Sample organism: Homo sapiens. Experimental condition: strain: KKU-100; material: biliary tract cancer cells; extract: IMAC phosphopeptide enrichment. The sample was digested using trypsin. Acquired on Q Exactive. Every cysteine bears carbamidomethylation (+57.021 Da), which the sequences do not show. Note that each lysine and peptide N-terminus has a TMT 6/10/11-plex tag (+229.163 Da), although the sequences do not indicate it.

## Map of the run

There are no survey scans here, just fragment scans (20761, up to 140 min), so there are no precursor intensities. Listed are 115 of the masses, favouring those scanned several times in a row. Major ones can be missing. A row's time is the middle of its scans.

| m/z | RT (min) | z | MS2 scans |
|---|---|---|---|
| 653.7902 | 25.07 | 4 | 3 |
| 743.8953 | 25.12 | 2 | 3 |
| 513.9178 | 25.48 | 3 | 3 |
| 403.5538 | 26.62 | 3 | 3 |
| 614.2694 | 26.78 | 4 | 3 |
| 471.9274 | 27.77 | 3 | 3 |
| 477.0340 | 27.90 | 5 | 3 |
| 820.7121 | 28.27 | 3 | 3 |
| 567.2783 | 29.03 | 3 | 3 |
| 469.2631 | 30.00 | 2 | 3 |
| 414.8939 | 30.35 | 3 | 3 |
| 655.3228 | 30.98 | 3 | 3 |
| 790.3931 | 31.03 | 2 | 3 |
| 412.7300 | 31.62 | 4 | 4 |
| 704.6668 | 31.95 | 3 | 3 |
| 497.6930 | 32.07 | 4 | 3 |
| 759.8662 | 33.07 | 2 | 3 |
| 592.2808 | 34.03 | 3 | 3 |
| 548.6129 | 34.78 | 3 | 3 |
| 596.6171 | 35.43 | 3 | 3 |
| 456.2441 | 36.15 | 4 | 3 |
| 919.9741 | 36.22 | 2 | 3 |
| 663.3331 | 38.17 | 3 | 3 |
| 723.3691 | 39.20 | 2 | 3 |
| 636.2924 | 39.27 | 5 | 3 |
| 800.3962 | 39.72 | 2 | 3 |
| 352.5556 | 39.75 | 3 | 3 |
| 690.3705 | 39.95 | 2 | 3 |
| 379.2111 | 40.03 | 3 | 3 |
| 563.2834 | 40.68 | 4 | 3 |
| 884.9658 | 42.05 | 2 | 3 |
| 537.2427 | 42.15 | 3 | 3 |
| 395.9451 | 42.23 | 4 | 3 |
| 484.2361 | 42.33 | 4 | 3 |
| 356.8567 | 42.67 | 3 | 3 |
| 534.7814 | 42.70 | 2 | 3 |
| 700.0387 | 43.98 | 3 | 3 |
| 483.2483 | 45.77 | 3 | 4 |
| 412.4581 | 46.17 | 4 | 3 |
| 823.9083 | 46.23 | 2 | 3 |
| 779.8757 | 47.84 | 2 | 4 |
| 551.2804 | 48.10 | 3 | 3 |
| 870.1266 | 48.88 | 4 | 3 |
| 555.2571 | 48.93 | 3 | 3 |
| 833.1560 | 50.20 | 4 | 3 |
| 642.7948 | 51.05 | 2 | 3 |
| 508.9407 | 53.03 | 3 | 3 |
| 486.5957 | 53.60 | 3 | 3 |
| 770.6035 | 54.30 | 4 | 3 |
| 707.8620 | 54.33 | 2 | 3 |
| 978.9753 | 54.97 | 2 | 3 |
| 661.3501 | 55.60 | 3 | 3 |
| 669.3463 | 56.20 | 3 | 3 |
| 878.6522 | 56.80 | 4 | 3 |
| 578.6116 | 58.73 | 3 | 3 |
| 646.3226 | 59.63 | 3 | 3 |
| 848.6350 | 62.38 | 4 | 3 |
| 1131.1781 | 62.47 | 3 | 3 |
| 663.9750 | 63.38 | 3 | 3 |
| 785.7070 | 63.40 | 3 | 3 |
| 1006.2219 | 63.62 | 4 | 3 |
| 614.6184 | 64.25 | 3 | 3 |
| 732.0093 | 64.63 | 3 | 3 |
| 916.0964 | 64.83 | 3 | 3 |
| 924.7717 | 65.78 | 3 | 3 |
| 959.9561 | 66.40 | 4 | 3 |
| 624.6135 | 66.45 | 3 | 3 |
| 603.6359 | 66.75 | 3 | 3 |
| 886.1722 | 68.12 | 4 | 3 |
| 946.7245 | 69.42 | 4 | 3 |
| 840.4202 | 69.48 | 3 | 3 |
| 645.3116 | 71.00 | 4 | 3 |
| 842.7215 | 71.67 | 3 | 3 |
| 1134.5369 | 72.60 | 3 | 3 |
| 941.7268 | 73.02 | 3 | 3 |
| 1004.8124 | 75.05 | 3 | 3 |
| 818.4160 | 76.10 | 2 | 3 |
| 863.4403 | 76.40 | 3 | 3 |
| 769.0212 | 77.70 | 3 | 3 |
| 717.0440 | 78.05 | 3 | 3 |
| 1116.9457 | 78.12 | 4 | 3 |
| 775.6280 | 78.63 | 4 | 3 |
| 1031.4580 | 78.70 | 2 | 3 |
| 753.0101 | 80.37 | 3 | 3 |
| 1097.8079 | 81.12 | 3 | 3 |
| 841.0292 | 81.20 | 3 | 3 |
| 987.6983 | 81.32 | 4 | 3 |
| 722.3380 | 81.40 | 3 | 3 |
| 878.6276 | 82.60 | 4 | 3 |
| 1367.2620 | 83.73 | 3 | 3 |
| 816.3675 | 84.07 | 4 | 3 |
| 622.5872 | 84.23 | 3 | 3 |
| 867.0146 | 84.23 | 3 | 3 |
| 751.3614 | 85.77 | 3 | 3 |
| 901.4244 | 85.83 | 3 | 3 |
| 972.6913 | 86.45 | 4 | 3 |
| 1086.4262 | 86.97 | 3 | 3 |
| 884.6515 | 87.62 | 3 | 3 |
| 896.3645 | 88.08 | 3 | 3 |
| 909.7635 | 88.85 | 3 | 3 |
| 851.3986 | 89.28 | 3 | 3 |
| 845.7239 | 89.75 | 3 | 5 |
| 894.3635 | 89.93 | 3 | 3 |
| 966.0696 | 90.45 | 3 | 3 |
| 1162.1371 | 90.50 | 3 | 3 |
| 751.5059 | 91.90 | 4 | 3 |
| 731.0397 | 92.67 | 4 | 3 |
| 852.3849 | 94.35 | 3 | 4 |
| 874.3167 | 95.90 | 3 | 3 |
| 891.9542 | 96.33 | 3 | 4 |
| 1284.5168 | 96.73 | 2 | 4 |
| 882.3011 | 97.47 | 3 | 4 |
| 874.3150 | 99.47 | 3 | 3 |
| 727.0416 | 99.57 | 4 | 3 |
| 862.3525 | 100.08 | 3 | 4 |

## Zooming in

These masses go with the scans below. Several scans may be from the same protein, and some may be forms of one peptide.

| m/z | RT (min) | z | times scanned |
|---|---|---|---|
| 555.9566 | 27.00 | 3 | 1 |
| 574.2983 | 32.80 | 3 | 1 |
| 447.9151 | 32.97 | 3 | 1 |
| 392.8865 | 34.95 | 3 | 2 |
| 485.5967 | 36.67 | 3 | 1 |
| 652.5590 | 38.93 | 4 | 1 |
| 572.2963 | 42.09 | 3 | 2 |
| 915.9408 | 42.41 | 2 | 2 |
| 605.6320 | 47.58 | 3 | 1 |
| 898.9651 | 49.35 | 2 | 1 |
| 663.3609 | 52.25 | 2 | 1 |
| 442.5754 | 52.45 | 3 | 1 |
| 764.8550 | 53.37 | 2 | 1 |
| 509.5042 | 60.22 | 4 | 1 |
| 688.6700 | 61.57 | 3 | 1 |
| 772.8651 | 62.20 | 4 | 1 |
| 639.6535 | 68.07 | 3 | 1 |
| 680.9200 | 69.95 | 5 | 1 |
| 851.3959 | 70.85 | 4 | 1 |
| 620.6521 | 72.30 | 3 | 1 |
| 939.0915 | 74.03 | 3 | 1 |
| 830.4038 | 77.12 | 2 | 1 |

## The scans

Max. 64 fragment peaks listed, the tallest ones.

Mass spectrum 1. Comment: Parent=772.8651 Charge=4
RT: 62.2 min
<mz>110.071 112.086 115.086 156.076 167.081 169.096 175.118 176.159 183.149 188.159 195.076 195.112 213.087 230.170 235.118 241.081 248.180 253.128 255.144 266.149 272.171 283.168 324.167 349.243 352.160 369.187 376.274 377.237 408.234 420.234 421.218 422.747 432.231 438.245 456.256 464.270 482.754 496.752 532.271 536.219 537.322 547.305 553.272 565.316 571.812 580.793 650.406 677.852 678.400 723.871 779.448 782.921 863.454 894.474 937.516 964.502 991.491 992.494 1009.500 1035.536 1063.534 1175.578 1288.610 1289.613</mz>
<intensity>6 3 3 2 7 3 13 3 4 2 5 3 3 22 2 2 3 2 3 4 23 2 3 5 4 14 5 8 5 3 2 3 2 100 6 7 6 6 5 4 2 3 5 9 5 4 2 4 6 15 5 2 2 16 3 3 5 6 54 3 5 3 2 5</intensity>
Best hit: RDFTNEAPPAPLPDASAS[Phospho]PLS[Phospho]PHRR
Confidence: moderate, 75%
Other candidates: RDFTNEAPPAPLPDAS[Phospho]ASPLS[Phospho]PHRR - very weak, 15%
The peaks do not settle the modification site.
Matched peaks, assuming the first: 230.170 intact tag, 175.118 y1, 496.752 b6++, 992.494 b6, 110.071 immonium H, 1063.534 b7, 532.271 b7++, 580.793 b8++, 1035.536 a7, 112.086 immonium R-NH3, 422.747 y7-H3PO4++, 964.502 a6, 283.168 y4++, 432.231 b5++, 863.454 b5

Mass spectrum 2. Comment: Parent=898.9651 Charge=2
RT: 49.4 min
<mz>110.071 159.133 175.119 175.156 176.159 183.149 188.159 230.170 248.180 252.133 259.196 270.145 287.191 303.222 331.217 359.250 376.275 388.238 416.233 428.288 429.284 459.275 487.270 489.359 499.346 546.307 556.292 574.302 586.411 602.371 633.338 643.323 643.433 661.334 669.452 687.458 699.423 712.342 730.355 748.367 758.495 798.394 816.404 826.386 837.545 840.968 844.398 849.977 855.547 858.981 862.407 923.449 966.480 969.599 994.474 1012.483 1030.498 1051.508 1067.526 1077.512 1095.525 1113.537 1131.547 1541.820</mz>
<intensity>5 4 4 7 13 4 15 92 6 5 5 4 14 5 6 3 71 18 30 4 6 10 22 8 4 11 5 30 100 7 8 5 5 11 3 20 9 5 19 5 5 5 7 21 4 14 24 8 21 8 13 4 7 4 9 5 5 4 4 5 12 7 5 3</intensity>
Best hit: GEASSS[Phospho]NPATPIK
Confidence: strong, 95%
Matched peaks: 586.411 y3, 230.170 intact tag, 376.275 y1, 416.233 b2, 574.302 b4, 844.398 b7-H3PO4, 487.270 b3, 855.547 y6, 687.458 y4, 730.355 b6-H3PO4, 388.238 a2, 287.191 b1, 661.334 b5, 546.307 a4, 459.275 a3, 849.977 precursor-H3PO4++, 633.338 a5, 489.359 y2, 1113.537 b10-H3PO4, 1012.483 b9-H3PO4, 259.196 a1, 556.292 b4-H2O, 758.495 y5, 252.133 internal PAT-H2O, 643.323 b5-H2O, 837.545 y6-H2O, 270.145 internal PAT, 969.599 y7, 669.452 y4-H2O, 359.250 y1-NH3

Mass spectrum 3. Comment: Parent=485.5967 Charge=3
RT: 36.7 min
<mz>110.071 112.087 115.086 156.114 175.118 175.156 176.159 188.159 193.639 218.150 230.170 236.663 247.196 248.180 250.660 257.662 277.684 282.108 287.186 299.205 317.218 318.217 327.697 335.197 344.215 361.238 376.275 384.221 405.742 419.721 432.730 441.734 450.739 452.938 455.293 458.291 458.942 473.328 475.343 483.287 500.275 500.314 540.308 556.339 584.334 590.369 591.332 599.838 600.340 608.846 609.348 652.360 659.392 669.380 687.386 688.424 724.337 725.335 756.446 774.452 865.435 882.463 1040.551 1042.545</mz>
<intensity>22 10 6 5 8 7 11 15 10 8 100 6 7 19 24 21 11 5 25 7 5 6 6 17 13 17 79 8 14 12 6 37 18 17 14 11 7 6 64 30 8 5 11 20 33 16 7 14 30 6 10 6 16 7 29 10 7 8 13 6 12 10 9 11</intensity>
Best hit: NRTPS[Phospho]DVK
Confidence: strong, 85%
Other candidates: NRT[Phospho]PSDVK - very weak, 15%
The peaks do not settle the modification site.
Matched peaks, assuming the first: 230.170 intact tag, 376.275 y1, 475.343 y2, 441.734 b6-H3PO4++, 584.334 b3-NH3, 483.287 b2-NH3, 250.660 b2++, 452.938 precursor-H3PO4+++, 659.392 y4-H3PO4, 590.369 y3, 344.215 b1, 756.446 y5-H3PO4, 112.087 immonium R-NH3, 882.463 b6-H3PO4, 384.221 b5-H3PO4++, 500.314 b2

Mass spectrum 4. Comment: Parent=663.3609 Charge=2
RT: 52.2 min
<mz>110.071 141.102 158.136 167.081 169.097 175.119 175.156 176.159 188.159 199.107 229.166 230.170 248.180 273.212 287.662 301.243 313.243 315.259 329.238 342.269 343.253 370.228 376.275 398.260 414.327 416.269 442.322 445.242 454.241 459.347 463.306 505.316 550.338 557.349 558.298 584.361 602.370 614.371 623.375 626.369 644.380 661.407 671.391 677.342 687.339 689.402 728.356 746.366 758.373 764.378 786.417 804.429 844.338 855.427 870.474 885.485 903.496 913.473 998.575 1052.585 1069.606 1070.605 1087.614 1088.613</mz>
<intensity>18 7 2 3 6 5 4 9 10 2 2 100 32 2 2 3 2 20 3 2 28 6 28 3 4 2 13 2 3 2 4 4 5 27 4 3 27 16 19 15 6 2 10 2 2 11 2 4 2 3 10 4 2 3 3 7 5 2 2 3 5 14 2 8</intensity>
Best hit: IVDS[Phospho]PEK
Confidence: very strong, 99%
Matched peaks: 230.170 intact tag, 343.253 b1, 376.275 y1, 557.349 b3, 602.370 y3, 315.259 a1, 614.371 precursor-H3PO4++, 626.369 b4-H3PO4, 442.322 b2, 671.391 y4-H3PO4, 786.417 y5-H3PO4, 885.485 y6-H3PO4, 505.316 y2, 414.327 a2, 584.361 y3-H2O

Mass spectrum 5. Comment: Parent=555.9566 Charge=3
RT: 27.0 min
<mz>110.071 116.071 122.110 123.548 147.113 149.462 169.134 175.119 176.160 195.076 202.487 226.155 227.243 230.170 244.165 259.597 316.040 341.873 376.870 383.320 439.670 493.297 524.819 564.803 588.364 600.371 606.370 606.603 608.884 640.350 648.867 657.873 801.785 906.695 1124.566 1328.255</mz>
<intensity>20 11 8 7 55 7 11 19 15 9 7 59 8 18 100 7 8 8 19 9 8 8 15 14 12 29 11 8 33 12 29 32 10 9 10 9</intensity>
Best hit: unidentified

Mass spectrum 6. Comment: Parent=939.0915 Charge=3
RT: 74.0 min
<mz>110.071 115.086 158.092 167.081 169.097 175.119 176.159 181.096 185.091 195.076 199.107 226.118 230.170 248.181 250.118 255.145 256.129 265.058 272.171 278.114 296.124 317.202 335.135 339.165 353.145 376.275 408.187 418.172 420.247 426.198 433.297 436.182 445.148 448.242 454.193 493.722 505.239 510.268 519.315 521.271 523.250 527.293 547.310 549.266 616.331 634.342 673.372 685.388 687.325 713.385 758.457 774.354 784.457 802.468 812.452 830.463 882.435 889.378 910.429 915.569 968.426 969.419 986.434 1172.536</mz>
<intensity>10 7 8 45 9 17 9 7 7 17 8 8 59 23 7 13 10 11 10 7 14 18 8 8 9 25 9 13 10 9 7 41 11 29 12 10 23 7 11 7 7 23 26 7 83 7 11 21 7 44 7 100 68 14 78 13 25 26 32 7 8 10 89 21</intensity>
Best hit: SMVS[Phospho]PVPS[Phospho]PTGTISVPN[Deamidated]SCPASPR
Confidence: strong, 90%
Matched peaks: 774.354 y7, 986.434 y9, 616.331 b4-H3PO4, 812.452 b6-H3PO4, 230.170 intact tag, 167.081 internal SP-H2O, 713.385 b5-H3PO4, 910.429 b6, 448.242 b2, 547.310 b3, 889.378 y8, 882.435 a6, 527.293 y5, 1172.536 y11, 317.202 b1, 175.119 y1, 255.145 y2-NH3, 519.315 a3, 265.058 internal S[Phospho]P, 256.129 internal PTG, 493.722 y9++, 272.171 y2, 420.247 a2, 169.097 internal PA, 199.107 internal PT, 968.426 y9-H2O, 158.092 y1-NH3, 510.268 y5-NH3, 185.091 internal SP, 687.325 y6, 181.096 internal PT-H2O

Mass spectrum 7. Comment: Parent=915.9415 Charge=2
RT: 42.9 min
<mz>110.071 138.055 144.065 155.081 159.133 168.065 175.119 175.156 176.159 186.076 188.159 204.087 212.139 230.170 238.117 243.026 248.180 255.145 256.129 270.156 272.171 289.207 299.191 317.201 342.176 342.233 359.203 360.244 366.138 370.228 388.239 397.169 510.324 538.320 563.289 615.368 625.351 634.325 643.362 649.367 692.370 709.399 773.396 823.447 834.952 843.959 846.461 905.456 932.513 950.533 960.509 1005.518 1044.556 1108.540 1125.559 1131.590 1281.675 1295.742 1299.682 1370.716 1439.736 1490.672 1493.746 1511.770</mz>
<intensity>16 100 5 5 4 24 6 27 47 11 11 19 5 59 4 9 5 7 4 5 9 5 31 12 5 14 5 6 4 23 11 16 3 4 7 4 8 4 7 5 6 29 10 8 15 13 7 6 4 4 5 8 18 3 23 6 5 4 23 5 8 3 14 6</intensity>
Best hit: S[Phospho]APASPTHPGLM[Oxidation]SPR
Confidence: weak, 60%
Other candidates: SAPASPT[Phospho]HPGLM[Oxidation]SPR - very weak, 25%; SAPAS[Phospho]PTHPGLM[Oxidation]SPR - very weak, 10%
The peaks do not settle the modification site.
Matched peaks, assuming the first: 230.170 intact tag, 709.399 y7-CH4SO, 1299.682 y13-CH4SO, 370.228 b2-H3PO4, 1044.556 y10-CH4SO, 397.169 b1, 110.071 immonium H, 773.396 y7, 272.171 y2, 625.351 b5-H3PO4, 823.447 b7-H3PO4, 846.461 y8-CH4SO, 255.145 y2-NH3, 175.119 y1, 1131.590 y11-CH4SO, 1370.716 y14-CH4SO, 359.203 y3, 960.509 b8-H3PO4, 342.176 y3-NH3, 538.320 b4-H3PO4

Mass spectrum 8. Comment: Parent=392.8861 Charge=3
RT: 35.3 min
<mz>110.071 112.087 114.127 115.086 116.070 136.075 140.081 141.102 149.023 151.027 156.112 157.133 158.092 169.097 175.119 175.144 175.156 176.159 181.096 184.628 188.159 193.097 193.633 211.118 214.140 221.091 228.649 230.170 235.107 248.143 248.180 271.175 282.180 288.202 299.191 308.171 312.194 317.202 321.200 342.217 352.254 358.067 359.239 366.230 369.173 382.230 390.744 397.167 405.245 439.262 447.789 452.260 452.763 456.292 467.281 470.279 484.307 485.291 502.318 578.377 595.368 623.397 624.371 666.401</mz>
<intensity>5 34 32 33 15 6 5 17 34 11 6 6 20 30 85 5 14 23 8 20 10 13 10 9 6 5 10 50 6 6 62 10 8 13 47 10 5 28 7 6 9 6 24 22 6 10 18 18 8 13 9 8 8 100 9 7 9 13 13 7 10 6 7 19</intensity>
Best hit: S[Phospho]PARPALR
Confidence: very strong, 99%
Matched peaks: 456.292 y4, 175.119 y1, 230.170 intact tag, 112.087 immonium R-NH3, 359.239 y3, 158.092 y1-NH3, 666.401 y6-NH3, 397.167 b1, 390.744 y7++, 439.262 y4-NH3, 288.202 y2, 382.230 y7-NH3++, 228.649 y4++, 595.368 y5-NH3, 271.175 y2-NH3, 467.281 b3-H3PO4, 282.180 internal PAL, 342.217 y6++, 369.173 a1, 312.194 b4-H3PO4++

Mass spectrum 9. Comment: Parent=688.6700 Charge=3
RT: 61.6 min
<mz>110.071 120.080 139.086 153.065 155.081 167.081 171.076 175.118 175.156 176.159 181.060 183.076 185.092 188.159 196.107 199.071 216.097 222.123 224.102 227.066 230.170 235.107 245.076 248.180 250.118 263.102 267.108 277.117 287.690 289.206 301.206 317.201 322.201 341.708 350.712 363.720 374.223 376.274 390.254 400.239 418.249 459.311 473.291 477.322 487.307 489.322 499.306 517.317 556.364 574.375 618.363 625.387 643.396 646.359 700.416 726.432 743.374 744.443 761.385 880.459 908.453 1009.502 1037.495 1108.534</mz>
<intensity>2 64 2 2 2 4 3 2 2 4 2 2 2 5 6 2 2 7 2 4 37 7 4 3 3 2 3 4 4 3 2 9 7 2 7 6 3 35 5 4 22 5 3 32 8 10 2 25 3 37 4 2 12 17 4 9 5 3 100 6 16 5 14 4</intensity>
Best hit: STVEDFEANTS[Phospho]PTK
Confidence: very strong, 99%
Matched peaks: 761.385 b5, 120.080 immonium F, 230.170 intact tag, 574.375 y3, 376.274 y1, 477.322 y2, 517.317 b3, 418.249 b2, 646.359 b4, 908.453 b6, 1037.495 b7, 643.396 y4-H3PO4, 489.322 a3, 317.201 b1, 322.201 y4-H3PO4++, 235.107 internal DF-CO, 880.459 a6, 459.311 y2-H2O, 1009.502 a7, 390.254 a2, 743.374 b5-H2O, 277.117 internal FE, 1108.534 b8, 618.363 a4, 287.690 y3++, 245.076 internal ED, 400.239 b2-H2O, 227.066 internal ED-H2O, 289.206 a1, 556.364 y3-H2O, 744.443 y5-H3PO4, 499.306 b3-H2O, 216.097 internal NT, 263.102 internal DF

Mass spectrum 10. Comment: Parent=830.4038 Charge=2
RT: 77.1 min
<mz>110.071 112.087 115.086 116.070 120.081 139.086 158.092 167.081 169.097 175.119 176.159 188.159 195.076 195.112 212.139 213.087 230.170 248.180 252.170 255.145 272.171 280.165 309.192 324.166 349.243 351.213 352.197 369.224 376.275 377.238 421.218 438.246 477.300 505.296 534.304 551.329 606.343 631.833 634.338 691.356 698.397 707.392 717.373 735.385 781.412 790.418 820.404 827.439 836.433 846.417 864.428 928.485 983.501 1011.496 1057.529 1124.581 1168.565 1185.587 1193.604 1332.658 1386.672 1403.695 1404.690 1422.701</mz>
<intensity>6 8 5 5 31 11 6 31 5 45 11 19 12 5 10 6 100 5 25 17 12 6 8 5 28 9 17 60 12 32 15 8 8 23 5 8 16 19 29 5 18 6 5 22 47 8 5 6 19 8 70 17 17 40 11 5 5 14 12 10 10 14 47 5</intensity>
Best hit: FQETEFLS[Phospho]PPR
Confidence: very strong, 99%
Matched peaks: 230.170 intact tag, 864.428 b5, 369.224 y3, 781.412 precursor-H3PO4++, 175.119 y1, 1011.496 b6, 377.238 b1, 120.081 immonium F, 634.338 b3, 349.243 a1, 505.296 b2, 735.385 b4, 836.433 a5, 698.397 y6-H3PO4, 255.145 y2-NH3, 352.197 y3-NH3, 928.485 y8-H3PO4, 983.501 a6, 606.343 a3, 1185.587 y10-H3PO4, 1193.604 b8-H3PO4, 272.171 y2, 1057.529 y9-H3PO4, 351.213 y3-H2O, 846.417 b5-H2O, 112.087 immonium R-NH3, 551.329 y5-H3PO4, 438.246 y4-H3PO4, 477.300 a2, 707.392 a4, 827.439 y7-H3PO4, 158.092 y1-NH3, 717.373 b4-H2O, 195.112 internal PP, 1124.581 b7

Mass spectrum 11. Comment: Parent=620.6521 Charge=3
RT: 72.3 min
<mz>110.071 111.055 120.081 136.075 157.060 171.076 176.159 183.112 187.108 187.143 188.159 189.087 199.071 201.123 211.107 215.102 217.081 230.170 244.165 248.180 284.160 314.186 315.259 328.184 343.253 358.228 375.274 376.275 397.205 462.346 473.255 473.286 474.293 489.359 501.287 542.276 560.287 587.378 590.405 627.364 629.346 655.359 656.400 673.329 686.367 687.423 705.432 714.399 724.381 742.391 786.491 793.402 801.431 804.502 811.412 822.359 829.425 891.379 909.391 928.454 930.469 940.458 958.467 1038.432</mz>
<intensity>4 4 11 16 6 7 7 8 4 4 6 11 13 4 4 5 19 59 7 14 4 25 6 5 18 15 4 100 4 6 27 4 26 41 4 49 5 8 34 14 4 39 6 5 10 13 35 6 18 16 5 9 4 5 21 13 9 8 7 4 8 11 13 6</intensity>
Best hit: QDS[Phospho]LSSEVDTLK
Confidence: very strong, 98%
Matched peaks: 376.275 y1, 230.170 intact tag, 542.276 b3-H3PO4, 489.359 y2, 655.359 b4-H3PO4, 705.432 y4, 590.405 y3, 473.255 b2, 217.081 internal SE, 742.391 b5-H3PO4, 358.228 b1, 958.467 b7-H3PO4, 822.359 b5-H2O, 199.071 internal SE-H2O, 687.423 y4-H2O, 189.087 internal SE-CO, 829.425 b6-H3PO4, 930.469 precursor++, 183.112 internal LS-H2O, 909.391 b6-H2O, 1038.432 b7-H2O, 786.491 y5-H2O, 804.502 y5, 215.102 internal VD, 187.108 internal VD-CO, 201.123 internal LS

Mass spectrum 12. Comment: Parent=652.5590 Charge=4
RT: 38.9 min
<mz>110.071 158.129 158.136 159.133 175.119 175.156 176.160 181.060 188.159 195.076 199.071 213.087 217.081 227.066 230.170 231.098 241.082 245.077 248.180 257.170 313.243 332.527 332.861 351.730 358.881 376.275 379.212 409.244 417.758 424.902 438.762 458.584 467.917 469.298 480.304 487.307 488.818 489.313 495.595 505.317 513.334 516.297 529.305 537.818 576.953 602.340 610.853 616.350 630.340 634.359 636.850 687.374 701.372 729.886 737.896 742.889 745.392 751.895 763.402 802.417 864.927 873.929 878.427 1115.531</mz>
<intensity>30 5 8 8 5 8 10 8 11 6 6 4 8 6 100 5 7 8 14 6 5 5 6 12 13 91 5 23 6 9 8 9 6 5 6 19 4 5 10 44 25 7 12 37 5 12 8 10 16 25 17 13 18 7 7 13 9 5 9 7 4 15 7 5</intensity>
Best hit: KRSEDES[Phospho]ETEDEEEK
Confidence: strong, 90%
Matched peaks: 230.170 intact tag, 376.275 y1, 505.317 y2, 537.818 b5++, 634.359 y3, 487.307 y2-H2O, 701.372 b8-H3PO4++, 636.850 b7-H3PO4++, 873.929 b11-H3PO4++, 358.881 b5+++, 602.340 b6++, 529.305 b5-NH3++, 616.350 y3-H2O, 763.402 y4, 745.392 y4-H2O, 245.077 internal ED, 217.081 internal SE, 878.427 y5, 227.066 internal ED-H2O, 199.071 internal SE-H2O, 480.304 b4++, 231.098 internal ET, 751.895 b9-H3PO4++, 213.087 internal ET-H2O

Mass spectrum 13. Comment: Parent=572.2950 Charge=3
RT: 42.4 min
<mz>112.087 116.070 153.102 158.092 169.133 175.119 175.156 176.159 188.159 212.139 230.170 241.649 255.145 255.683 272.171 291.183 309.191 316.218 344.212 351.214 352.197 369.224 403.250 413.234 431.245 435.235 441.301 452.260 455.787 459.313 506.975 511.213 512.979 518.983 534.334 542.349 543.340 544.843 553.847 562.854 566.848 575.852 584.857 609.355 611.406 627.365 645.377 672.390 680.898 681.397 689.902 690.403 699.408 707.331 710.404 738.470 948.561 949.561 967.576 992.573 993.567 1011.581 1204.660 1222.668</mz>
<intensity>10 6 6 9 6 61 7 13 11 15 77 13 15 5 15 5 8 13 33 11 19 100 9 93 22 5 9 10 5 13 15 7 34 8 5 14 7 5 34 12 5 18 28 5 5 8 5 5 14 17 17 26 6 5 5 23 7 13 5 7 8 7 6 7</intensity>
Best hit: NS[Phospho]PVTKT[Phospho]PPR
Confidence: very strong, 99%
Matched peaks: 369.224 y3, 413.234 b2-H3PO4, 230.170 intact tag, 175.119 y1, 553.847 y8-H3PO4++, 344.212 b1, 352.197 y3-NH3, 272.171 y2, 255.145 y2-NH3, 316.218 a1, 459.313 internal TK, 351.214 y3-H2O, 452.260 y4-H3PO4, 112.087 immonium R-NH3, 158.092 y1-NH3, 441.301 internal TK-H2O, 511.213 b2, 1204.660 y8, 455.787 y6-H3PO4++, 609.355 b4-H3PO4, 534.334 b6-H3PO4++, 707.331 b4, 710.404 b5-H3PO4

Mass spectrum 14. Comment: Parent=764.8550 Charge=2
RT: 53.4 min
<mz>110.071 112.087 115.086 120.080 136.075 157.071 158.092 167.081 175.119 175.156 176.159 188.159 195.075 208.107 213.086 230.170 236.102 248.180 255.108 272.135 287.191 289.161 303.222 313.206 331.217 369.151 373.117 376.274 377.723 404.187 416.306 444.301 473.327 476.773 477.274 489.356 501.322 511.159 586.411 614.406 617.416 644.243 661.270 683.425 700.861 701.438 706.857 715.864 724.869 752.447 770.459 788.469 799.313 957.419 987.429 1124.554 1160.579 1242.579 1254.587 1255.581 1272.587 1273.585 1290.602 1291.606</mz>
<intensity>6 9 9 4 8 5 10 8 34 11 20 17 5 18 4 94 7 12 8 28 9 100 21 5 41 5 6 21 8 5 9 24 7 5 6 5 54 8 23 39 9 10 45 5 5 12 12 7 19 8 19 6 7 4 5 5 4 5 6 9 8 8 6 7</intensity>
Best hit: TLGLSS[Phospho]PCDNR
Confidence: very strong, 98%
Matched peaks: 289.161 y2, 230.170 intact tag, 501.322 b3, 661.270 y5, 331.217 b1, 614.406 b4, 175.119 y1, 272.135 y2-NH3, 444.301 b2, 586.411 a4, 303.222 a1, 770.459 b6-H3PO4, 701.438 b5, 644.243 y5-NH3, 158.092 y1-NH3, 112.087 immonium R-NH3, 416.306 a2, 473.327 a3, 715.864 precursor-H3PO4++, 373.117 internal PCD, 683.425 b5-H2O, 404.187 y3, 987.429 y9-H3PO4

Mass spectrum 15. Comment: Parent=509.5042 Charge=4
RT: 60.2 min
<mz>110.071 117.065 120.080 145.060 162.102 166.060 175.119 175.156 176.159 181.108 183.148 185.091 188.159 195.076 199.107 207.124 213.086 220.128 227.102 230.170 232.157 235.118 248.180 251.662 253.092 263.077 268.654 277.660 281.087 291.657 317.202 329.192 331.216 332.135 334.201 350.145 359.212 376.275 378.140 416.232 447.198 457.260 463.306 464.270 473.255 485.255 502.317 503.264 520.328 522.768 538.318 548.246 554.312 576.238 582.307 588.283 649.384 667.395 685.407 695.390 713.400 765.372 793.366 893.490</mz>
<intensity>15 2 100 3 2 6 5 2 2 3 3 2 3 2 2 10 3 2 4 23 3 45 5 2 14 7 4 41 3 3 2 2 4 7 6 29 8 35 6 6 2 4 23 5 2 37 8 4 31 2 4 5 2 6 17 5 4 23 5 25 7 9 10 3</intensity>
Best hit: EGS[Phospho]PIPHDPEFGSK
Confidence: very strong, 99%
Matched peaks: 120.080 immonium F, 235.118 internal PH, 485.255 b3-H3PO4, 376.275 y1, 520.328 y3, 350.145 internal PHD, 695.390 b5-H3PO4, 230.170 intact tag, 463.306 y2, 667.395 y4, 582.307 b4-H3PO4, 110.071 immonium H, 253.092 internal HD, 207.124 internal PH-CO, 793.366 b5, 765.372 a5, 359.212 b1, 502.317 y3-H2O, 334.201 y4++, 378.140 internal S[Phospho]PI, 416.232 b2, 576.238 internal PHDPE, 649.384 y4-H2O, 227.102 internal PE, 331.216 a1, 893.490 y6, 213.086 internal DP, 232.157 y2++, 145.060 internal GS, 199.107 internal PE-CO, 117.065 internal GS-CO, 522.768 b8-H3PO4++, 251.662 y3-H2O++, 447.198 internal PHDP, 185.091 internal DP-CO

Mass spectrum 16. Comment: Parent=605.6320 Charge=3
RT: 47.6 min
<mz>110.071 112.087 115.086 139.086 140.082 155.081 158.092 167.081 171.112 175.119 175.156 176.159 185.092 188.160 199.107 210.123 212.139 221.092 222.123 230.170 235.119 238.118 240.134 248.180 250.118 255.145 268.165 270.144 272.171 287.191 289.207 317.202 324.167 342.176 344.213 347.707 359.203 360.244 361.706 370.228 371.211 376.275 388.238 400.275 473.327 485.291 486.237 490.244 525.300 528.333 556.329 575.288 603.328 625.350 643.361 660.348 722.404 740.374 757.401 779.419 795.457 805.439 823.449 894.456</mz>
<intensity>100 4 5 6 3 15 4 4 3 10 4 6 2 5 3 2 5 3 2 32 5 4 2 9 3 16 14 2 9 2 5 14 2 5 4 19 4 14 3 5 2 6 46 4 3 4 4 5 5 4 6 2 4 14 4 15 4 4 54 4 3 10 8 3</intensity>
Best hit: SAPAS[Phospho]PTHPGLMSPR
Confidence: strong, 85%
Other candidates: SAPASPT[Phospho]HPGLMSPR - very weak, 15%
The peaks do not settle the modification site.
Matched peaks, assuming the first: 110.071 immonium H, 757.401 y7, 388.238 b2, 230.170 intact tag, 255.145 y2-NH3, 155.081 internal PG, 660.348 y6, 268.165 internal PGL, 360.244 a2, 625.350 b5-H3PO4, 317.202 b1, 175.119 y1, 272.171 y2, 823.449 b7-H3PO4, 556.329 b4, 235.119 internal HP, 289.207 a1, 370.228 b2-H2O, 490.244 y4, 342.176 y3-NH3, 112.087 immonium R-NH3, 167.081 internal SP-H2O, 722.404 b6-H3PO4, 603.328 y5, 158.092 y1-NH3, 486.237 internal PGLMS, 359.203 y3, 528.333 a4, 485.291 b3, 740.374 y7-NH3, 894.456 y8, 171.112 internal GL, 199.107 internal PT, 185.092 internal SP, 240.134 internal APA

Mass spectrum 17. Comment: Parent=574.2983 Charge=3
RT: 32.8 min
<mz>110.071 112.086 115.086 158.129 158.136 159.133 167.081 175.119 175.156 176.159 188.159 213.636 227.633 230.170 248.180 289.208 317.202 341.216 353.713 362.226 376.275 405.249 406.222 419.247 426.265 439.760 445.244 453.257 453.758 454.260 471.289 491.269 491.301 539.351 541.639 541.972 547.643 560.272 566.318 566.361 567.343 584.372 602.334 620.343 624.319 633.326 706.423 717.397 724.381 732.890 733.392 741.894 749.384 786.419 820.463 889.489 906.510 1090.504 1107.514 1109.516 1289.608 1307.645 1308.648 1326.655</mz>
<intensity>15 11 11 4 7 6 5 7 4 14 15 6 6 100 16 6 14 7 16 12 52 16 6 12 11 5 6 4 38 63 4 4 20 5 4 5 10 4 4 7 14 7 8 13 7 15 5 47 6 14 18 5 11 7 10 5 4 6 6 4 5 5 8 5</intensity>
Best hit: SHLRNS[Phospho]PEDK
Confidence: very strong, 99%
Matched peaks: 230.170 intact tag, 454.260 b2, 376.275 y1, 717.397 y4, 453.758 b6-H3PO4++, 491.301 y2, 353.713 b4-NH3++, 110.071 immonium H, 567.343 b3, 317.202 b1, 620.343 y3, 362.226 b4++, 419.247 b5++, 426.265 a2, 112.086 immonium R-NH3, 820.463 b5-NH3, 602.334 y3-H2O, 624.319 b9-H3PO4++, 786.419 y5-H3PO4, 227.633 b2++, 289.208 a1, 541.972 precursor-H3PO4+++ iso1, 539.351 a3, 706.423 b4-NH3, 541.639 precursor-H3PO4+++, 906.510 b6-H3PO4

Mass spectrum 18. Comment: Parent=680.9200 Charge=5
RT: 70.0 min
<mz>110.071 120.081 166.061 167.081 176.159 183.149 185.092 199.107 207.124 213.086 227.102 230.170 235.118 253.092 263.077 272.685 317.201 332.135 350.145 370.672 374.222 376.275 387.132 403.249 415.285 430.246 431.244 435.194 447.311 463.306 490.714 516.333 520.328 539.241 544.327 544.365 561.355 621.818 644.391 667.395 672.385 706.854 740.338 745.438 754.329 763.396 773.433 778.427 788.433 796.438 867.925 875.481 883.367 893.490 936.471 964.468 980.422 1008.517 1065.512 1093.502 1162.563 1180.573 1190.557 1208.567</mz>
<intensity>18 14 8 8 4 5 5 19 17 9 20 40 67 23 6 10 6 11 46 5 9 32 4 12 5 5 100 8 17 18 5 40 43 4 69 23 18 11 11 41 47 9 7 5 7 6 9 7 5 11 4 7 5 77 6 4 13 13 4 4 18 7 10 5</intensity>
Relative to scan 15, this peptide measures about 1365.58 Da heavier. The peaks in common include scan 15's y1, y2, y3, y4 and y6.
Best hit: SGGLQTPECLS[Phospho]REGS[Phospho]PIPHDPEFGSK
Confidence: moderate, 65%
Other candidates: SGGLQT[Phospho]PECLSREGS[Phospho]PIPHDPEFGSK - very weak, 25%; SGGLQT[Phospho]PECLS[Phospho]REGSPIPHDPEFGSK - very weak, 5%
The peaks do not settle the modification site.
Matched peaks, assuming the first: 431.244 b3, 893.490 y6, 544.327 b4, 235.118 internal PH, 672.385 b5, 350.145 internal PHD, 520.328 y3, 667.395 y4, 230.170 intact tag, 516.333 a4, 376.275 y1, 253.092 internal HD, 227.102 internal PE, 199.107 internal TP, 463.306 y2, 110.071 immonium H, 207.124 internal PH-CO, 120.081 immonium F, 1008.517 y7, 403.249 a3, 621.818 y9++, 796.438 y5, 644.391 a5, 773.433 b6, 374.222 b2, 213.086 internal DP, 778.427 y5-H2O, 875.481 y6-H2O, 317.201 b1, 185.092 internal DP-CO, 745.438 a6, 387.132 internal PEC

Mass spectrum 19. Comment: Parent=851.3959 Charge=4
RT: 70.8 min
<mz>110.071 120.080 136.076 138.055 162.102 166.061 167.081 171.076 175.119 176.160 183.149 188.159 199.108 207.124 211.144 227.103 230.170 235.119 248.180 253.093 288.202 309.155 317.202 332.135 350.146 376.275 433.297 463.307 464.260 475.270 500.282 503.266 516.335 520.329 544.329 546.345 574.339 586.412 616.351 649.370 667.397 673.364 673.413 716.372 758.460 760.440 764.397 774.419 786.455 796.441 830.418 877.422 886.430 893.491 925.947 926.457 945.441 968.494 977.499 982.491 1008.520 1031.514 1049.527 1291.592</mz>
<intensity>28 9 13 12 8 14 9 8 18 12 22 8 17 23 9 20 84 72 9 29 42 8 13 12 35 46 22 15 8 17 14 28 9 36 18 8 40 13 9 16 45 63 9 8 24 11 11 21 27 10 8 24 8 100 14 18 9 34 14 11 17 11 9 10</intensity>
Best hit: SGGLQT[Phospho]PECLSREGS[Phospho]PIPHDPEFGSK as its M+2 isotope
Confidence: weak, 40%
Other candidates: SGGLQ[Deamidated]T[Phospho]PECLS[Phospho]REGSPIPHDPEFGSK as its M+1 isotope - very weak, 35%; SGGLQT[Phospho]PECLS[Phospho]REGSPIPHDPEFGSK as its M+2 isotope - very weak, 10%
Matched peaks, assuming the first: 893.491 y6, 230.170 intact tag, 376.275 y1, 667.397 y4, 520.329 y3, 350.146 internal PHD, 110.071 immonium H, 544.329 b4, 1008.520 y7, 463.307 y2, 317.202 b1, 796.441 y5, 120.080 immonium F, 516.335 a4

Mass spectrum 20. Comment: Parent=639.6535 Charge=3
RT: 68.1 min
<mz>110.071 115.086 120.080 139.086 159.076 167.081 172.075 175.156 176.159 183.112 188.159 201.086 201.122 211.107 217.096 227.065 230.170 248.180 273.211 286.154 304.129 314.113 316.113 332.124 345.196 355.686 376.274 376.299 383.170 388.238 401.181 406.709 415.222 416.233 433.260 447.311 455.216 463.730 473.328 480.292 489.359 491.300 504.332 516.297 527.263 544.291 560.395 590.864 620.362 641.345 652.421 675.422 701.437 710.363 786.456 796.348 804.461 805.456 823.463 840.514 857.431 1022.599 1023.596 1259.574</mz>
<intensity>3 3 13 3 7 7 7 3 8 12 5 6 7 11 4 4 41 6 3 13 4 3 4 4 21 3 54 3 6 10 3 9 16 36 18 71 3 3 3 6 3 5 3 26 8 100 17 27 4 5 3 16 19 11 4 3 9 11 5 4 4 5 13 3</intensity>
Best hit: DAQPS[Phospho]FSAEDIAK
Confidence: strong, 90%
Other candidates: DAQPSFS[Phospho]AEDIAK - very weak, 5%
The peaks do not settle the modification site.
Matched peaks, assuming the first: 544.291 b3, 447.311 y2, 376.274 y1, 230.170 intact tag, 416.233 b2, 516.297 a3, 345.196 b1, 560.395 y3, 675.422 y4, 120.080 immonium F, 710.363 b5-H3PO4, 388.238 a2, 804.461 y5, 527.263 b3-NH3, 159.076 internal SA, 201.086 internal AE, 641.345 b4, 857.431 b6-H3PO4, 786.456 y5-H2O, 316.113 internal AED, 1259.574 b10-H3PO4

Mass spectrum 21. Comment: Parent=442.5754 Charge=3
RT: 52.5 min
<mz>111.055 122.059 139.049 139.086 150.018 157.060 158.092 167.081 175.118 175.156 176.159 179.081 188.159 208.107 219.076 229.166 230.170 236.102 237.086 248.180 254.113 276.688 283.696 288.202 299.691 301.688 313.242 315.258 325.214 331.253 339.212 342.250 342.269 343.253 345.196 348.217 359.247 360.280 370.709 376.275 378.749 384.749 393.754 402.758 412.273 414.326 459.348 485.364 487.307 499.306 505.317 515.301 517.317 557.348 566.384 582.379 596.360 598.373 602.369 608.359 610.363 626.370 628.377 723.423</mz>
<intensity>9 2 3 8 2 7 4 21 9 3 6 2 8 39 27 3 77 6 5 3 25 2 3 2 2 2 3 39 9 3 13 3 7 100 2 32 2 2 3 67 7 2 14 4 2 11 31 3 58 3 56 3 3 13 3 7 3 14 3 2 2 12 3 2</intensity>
The same neutral mass as scan 4, at another charge and at about the same time. Shared peaks include scan 4's b1, b3, y1, y2 and y3.
Best hit: IVDS[Phospho]PEK
Confidence: very strong, 99%
Matched peaks: 343.253 b1, 230.170 intact tag, 376.275 y1, 487.307 y2-H2O, 505.317 y2, 315.258 a1, 557.348 b3, 626.370 b4-H3PO4, 414.326 a2, 602.369 y3, 359.247 y1-NH3, 301.688 y3++, 723.423 b5-H3PO4

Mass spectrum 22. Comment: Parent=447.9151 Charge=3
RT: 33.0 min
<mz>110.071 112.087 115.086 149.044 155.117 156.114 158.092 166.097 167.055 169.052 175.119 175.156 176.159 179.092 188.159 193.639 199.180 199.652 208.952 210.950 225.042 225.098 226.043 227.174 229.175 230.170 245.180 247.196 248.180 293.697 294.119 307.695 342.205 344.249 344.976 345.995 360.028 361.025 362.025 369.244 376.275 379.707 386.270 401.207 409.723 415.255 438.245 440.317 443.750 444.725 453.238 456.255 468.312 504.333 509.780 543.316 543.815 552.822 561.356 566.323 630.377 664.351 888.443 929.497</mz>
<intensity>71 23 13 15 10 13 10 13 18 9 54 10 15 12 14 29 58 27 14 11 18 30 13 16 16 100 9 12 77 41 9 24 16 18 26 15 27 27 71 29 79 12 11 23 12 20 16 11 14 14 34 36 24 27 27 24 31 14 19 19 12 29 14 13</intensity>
Best hit: RVES[Phospho]GGAK
Confidence: moderate, 70%
Matched peaks: 230.170 intact tag, 376.275 y1, 193.639 b1++, 504.333 y3, 468.312 b2-NH3, 307.695 b3++, 112.087 immonium R-NH3, 415.255 precursor-H3PO4+++, 561.356 y4, 342.205 b4-H3PO4++, 630.377 y5-H3PO4, 386.270 b1

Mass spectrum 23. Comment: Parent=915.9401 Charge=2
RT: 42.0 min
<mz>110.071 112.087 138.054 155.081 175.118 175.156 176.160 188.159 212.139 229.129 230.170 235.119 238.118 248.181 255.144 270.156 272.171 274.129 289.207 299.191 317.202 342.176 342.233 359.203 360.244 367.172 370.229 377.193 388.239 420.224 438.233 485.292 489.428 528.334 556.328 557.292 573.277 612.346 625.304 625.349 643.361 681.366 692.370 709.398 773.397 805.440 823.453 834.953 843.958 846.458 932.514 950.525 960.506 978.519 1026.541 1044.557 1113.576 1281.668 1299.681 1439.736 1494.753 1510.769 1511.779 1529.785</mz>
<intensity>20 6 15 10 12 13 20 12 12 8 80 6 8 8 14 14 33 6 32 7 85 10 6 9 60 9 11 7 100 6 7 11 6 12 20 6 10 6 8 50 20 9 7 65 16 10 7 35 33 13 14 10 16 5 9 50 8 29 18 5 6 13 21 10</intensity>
Against scan 16, the neutral mass is about 15.99 Da heavier. Shared peaks include that scan's b1, b2, b3, b4, y1, y2 and y3. Shifted by that mass: that scan's y7 to 773.397.
Best hit: SAPASPT[Phospho]HPGLM[Oxidation]SPR
Confidence: strong, 95%
Matched peaks: 388.239 b2, 317.202 b1, 230.170 intact tag, 709.398 y7-CH4SO, 360.244 a2, 625.349 b5-H2O, 272.171 y2, 289.207 a1, 556.328 b4, 643.361 b5, 110.071 immonium H, 960.506 b8-H3PO4, 773.397 y7, 255.144 y2-NH3, 846.458 y8-CH4SO, 175.118 y1, 528.334 a4, 370.229 b2-H2O, 485.292 b3, 342.176 y3-NH3, 155.081 internal PG, 359.203 y3, 823.453 b7-H3PO4, 612.346 y6-CH4SO, 235.119 internal HP, 112.087 immonium R-NH3

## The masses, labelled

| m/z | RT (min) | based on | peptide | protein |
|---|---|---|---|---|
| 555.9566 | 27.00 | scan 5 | unknown | - |
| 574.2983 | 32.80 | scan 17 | SHLRNS[Phospho]PEDK | EIF4EBP1 |
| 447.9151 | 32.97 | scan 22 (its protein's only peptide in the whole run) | RVES[Phospho]GGAK (uncertain) | CASC3, if the peptide is right (rests on one peptide) |
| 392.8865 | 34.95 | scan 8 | S[Phospho]PARPALR | CDT1 |
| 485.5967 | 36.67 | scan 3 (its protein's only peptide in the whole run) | NRTPS[Phospho]DVK (site uncertain) | ANP32A (or a close relative) (rests on one peptide) |
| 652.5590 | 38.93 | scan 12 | KRSEDES[Phospho]ETEDEEEK | MCM3 |
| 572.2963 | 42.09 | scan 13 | NS[Phospho]PVTKT[Phospho]PPR | EIF4EBP1 |
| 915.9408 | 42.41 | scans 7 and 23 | SAPASPT[Phospho]HPGLM[Oxidation]SPR | FOXK1 |
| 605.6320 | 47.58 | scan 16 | SAPAS[Phospho]PTHPGLMSPR (site uncertain) | FOXK1 |
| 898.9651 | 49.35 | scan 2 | GEASSS[Phospho]NPATPIK | GOLGA3 |
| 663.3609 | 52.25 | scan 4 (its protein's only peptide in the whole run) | IVDS[Phospho]PEK | NUF2 (rests on one peptide) |
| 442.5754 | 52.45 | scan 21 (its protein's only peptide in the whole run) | IVDS[Phospho]PEK | NUF2 (rests on one peptide) |
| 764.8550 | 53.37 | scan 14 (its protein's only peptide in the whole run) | TLGLSS[Phospho]PCDNR | DUSP6 (rests on one peptide) |
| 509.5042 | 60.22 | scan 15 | EGS[Phospho]PIPHDPEFGSK | FOXK1 |
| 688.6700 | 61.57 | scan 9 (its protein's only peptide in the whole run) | STVEDFEANTS[Phospho]PTK | FAM171B (rests on one peptide) |
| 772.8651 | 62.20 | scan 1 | RDFTNEAPPAPLPDASAS[Phospho]PLS[Phospho]PHRR (site uncertain) | MPRIP |
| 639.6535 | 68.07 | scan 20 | DAQPS[Phospho]FSAEDIAK (site uncertain) | MCM3 |
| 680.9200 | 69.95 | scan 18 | SGGLQTPECLS[Phospho]REGS[Phospho]PIPHDPEFGSK (site uncertain) | FOXK1 |
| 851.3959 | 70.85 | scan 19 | SGGLQT[Phospho]PECLSREGS[Phospho]PIPHDPEFGSK as its M+2 isotope (modification uncertain) | FOXK1 |
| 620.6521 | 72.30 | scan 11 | QDS[Phospho]LSSEVDTLK | GOLGA3 |
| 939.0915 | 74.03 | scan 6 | SMVS[Phospho]PVPS[Phospho]PTGTISVPN[Deamidated]SCPASPR | FOXK1 |
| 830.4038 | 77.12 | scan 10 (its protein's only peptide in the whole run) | FQETEFLS[Phospho]PPR | TMPO (rests on one peptide) |

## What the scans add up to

- Scans 2 and 11: 2 peptides of Golgin subfamily A member 3 (GOLGA3, Q08378). These scans cover residues 463-474 and 1387-1399 of its 1498 residues.
- Scans 6, 7, 15, 16, 18, 19 and 23: 4 peptides of Forkhead box protein K1 (FOXK1, P85037). These scans cover residues 236-259 and 416-456 of its 733 residues.
- Scans 12 and 20: 2 peptides of DNA replication licensing factor MCM3 (MCM3, P25205). These scans cover residues 271-283 and 666-680 of its 808 residues.
- Scans 13 and 17: 2 peptides of Eukaryotic translation initiation factor 4E-binding protein 1 (EIF4EBP1, Q13541). These scans cover residues 64-73 and 96-105 of its 118 residues.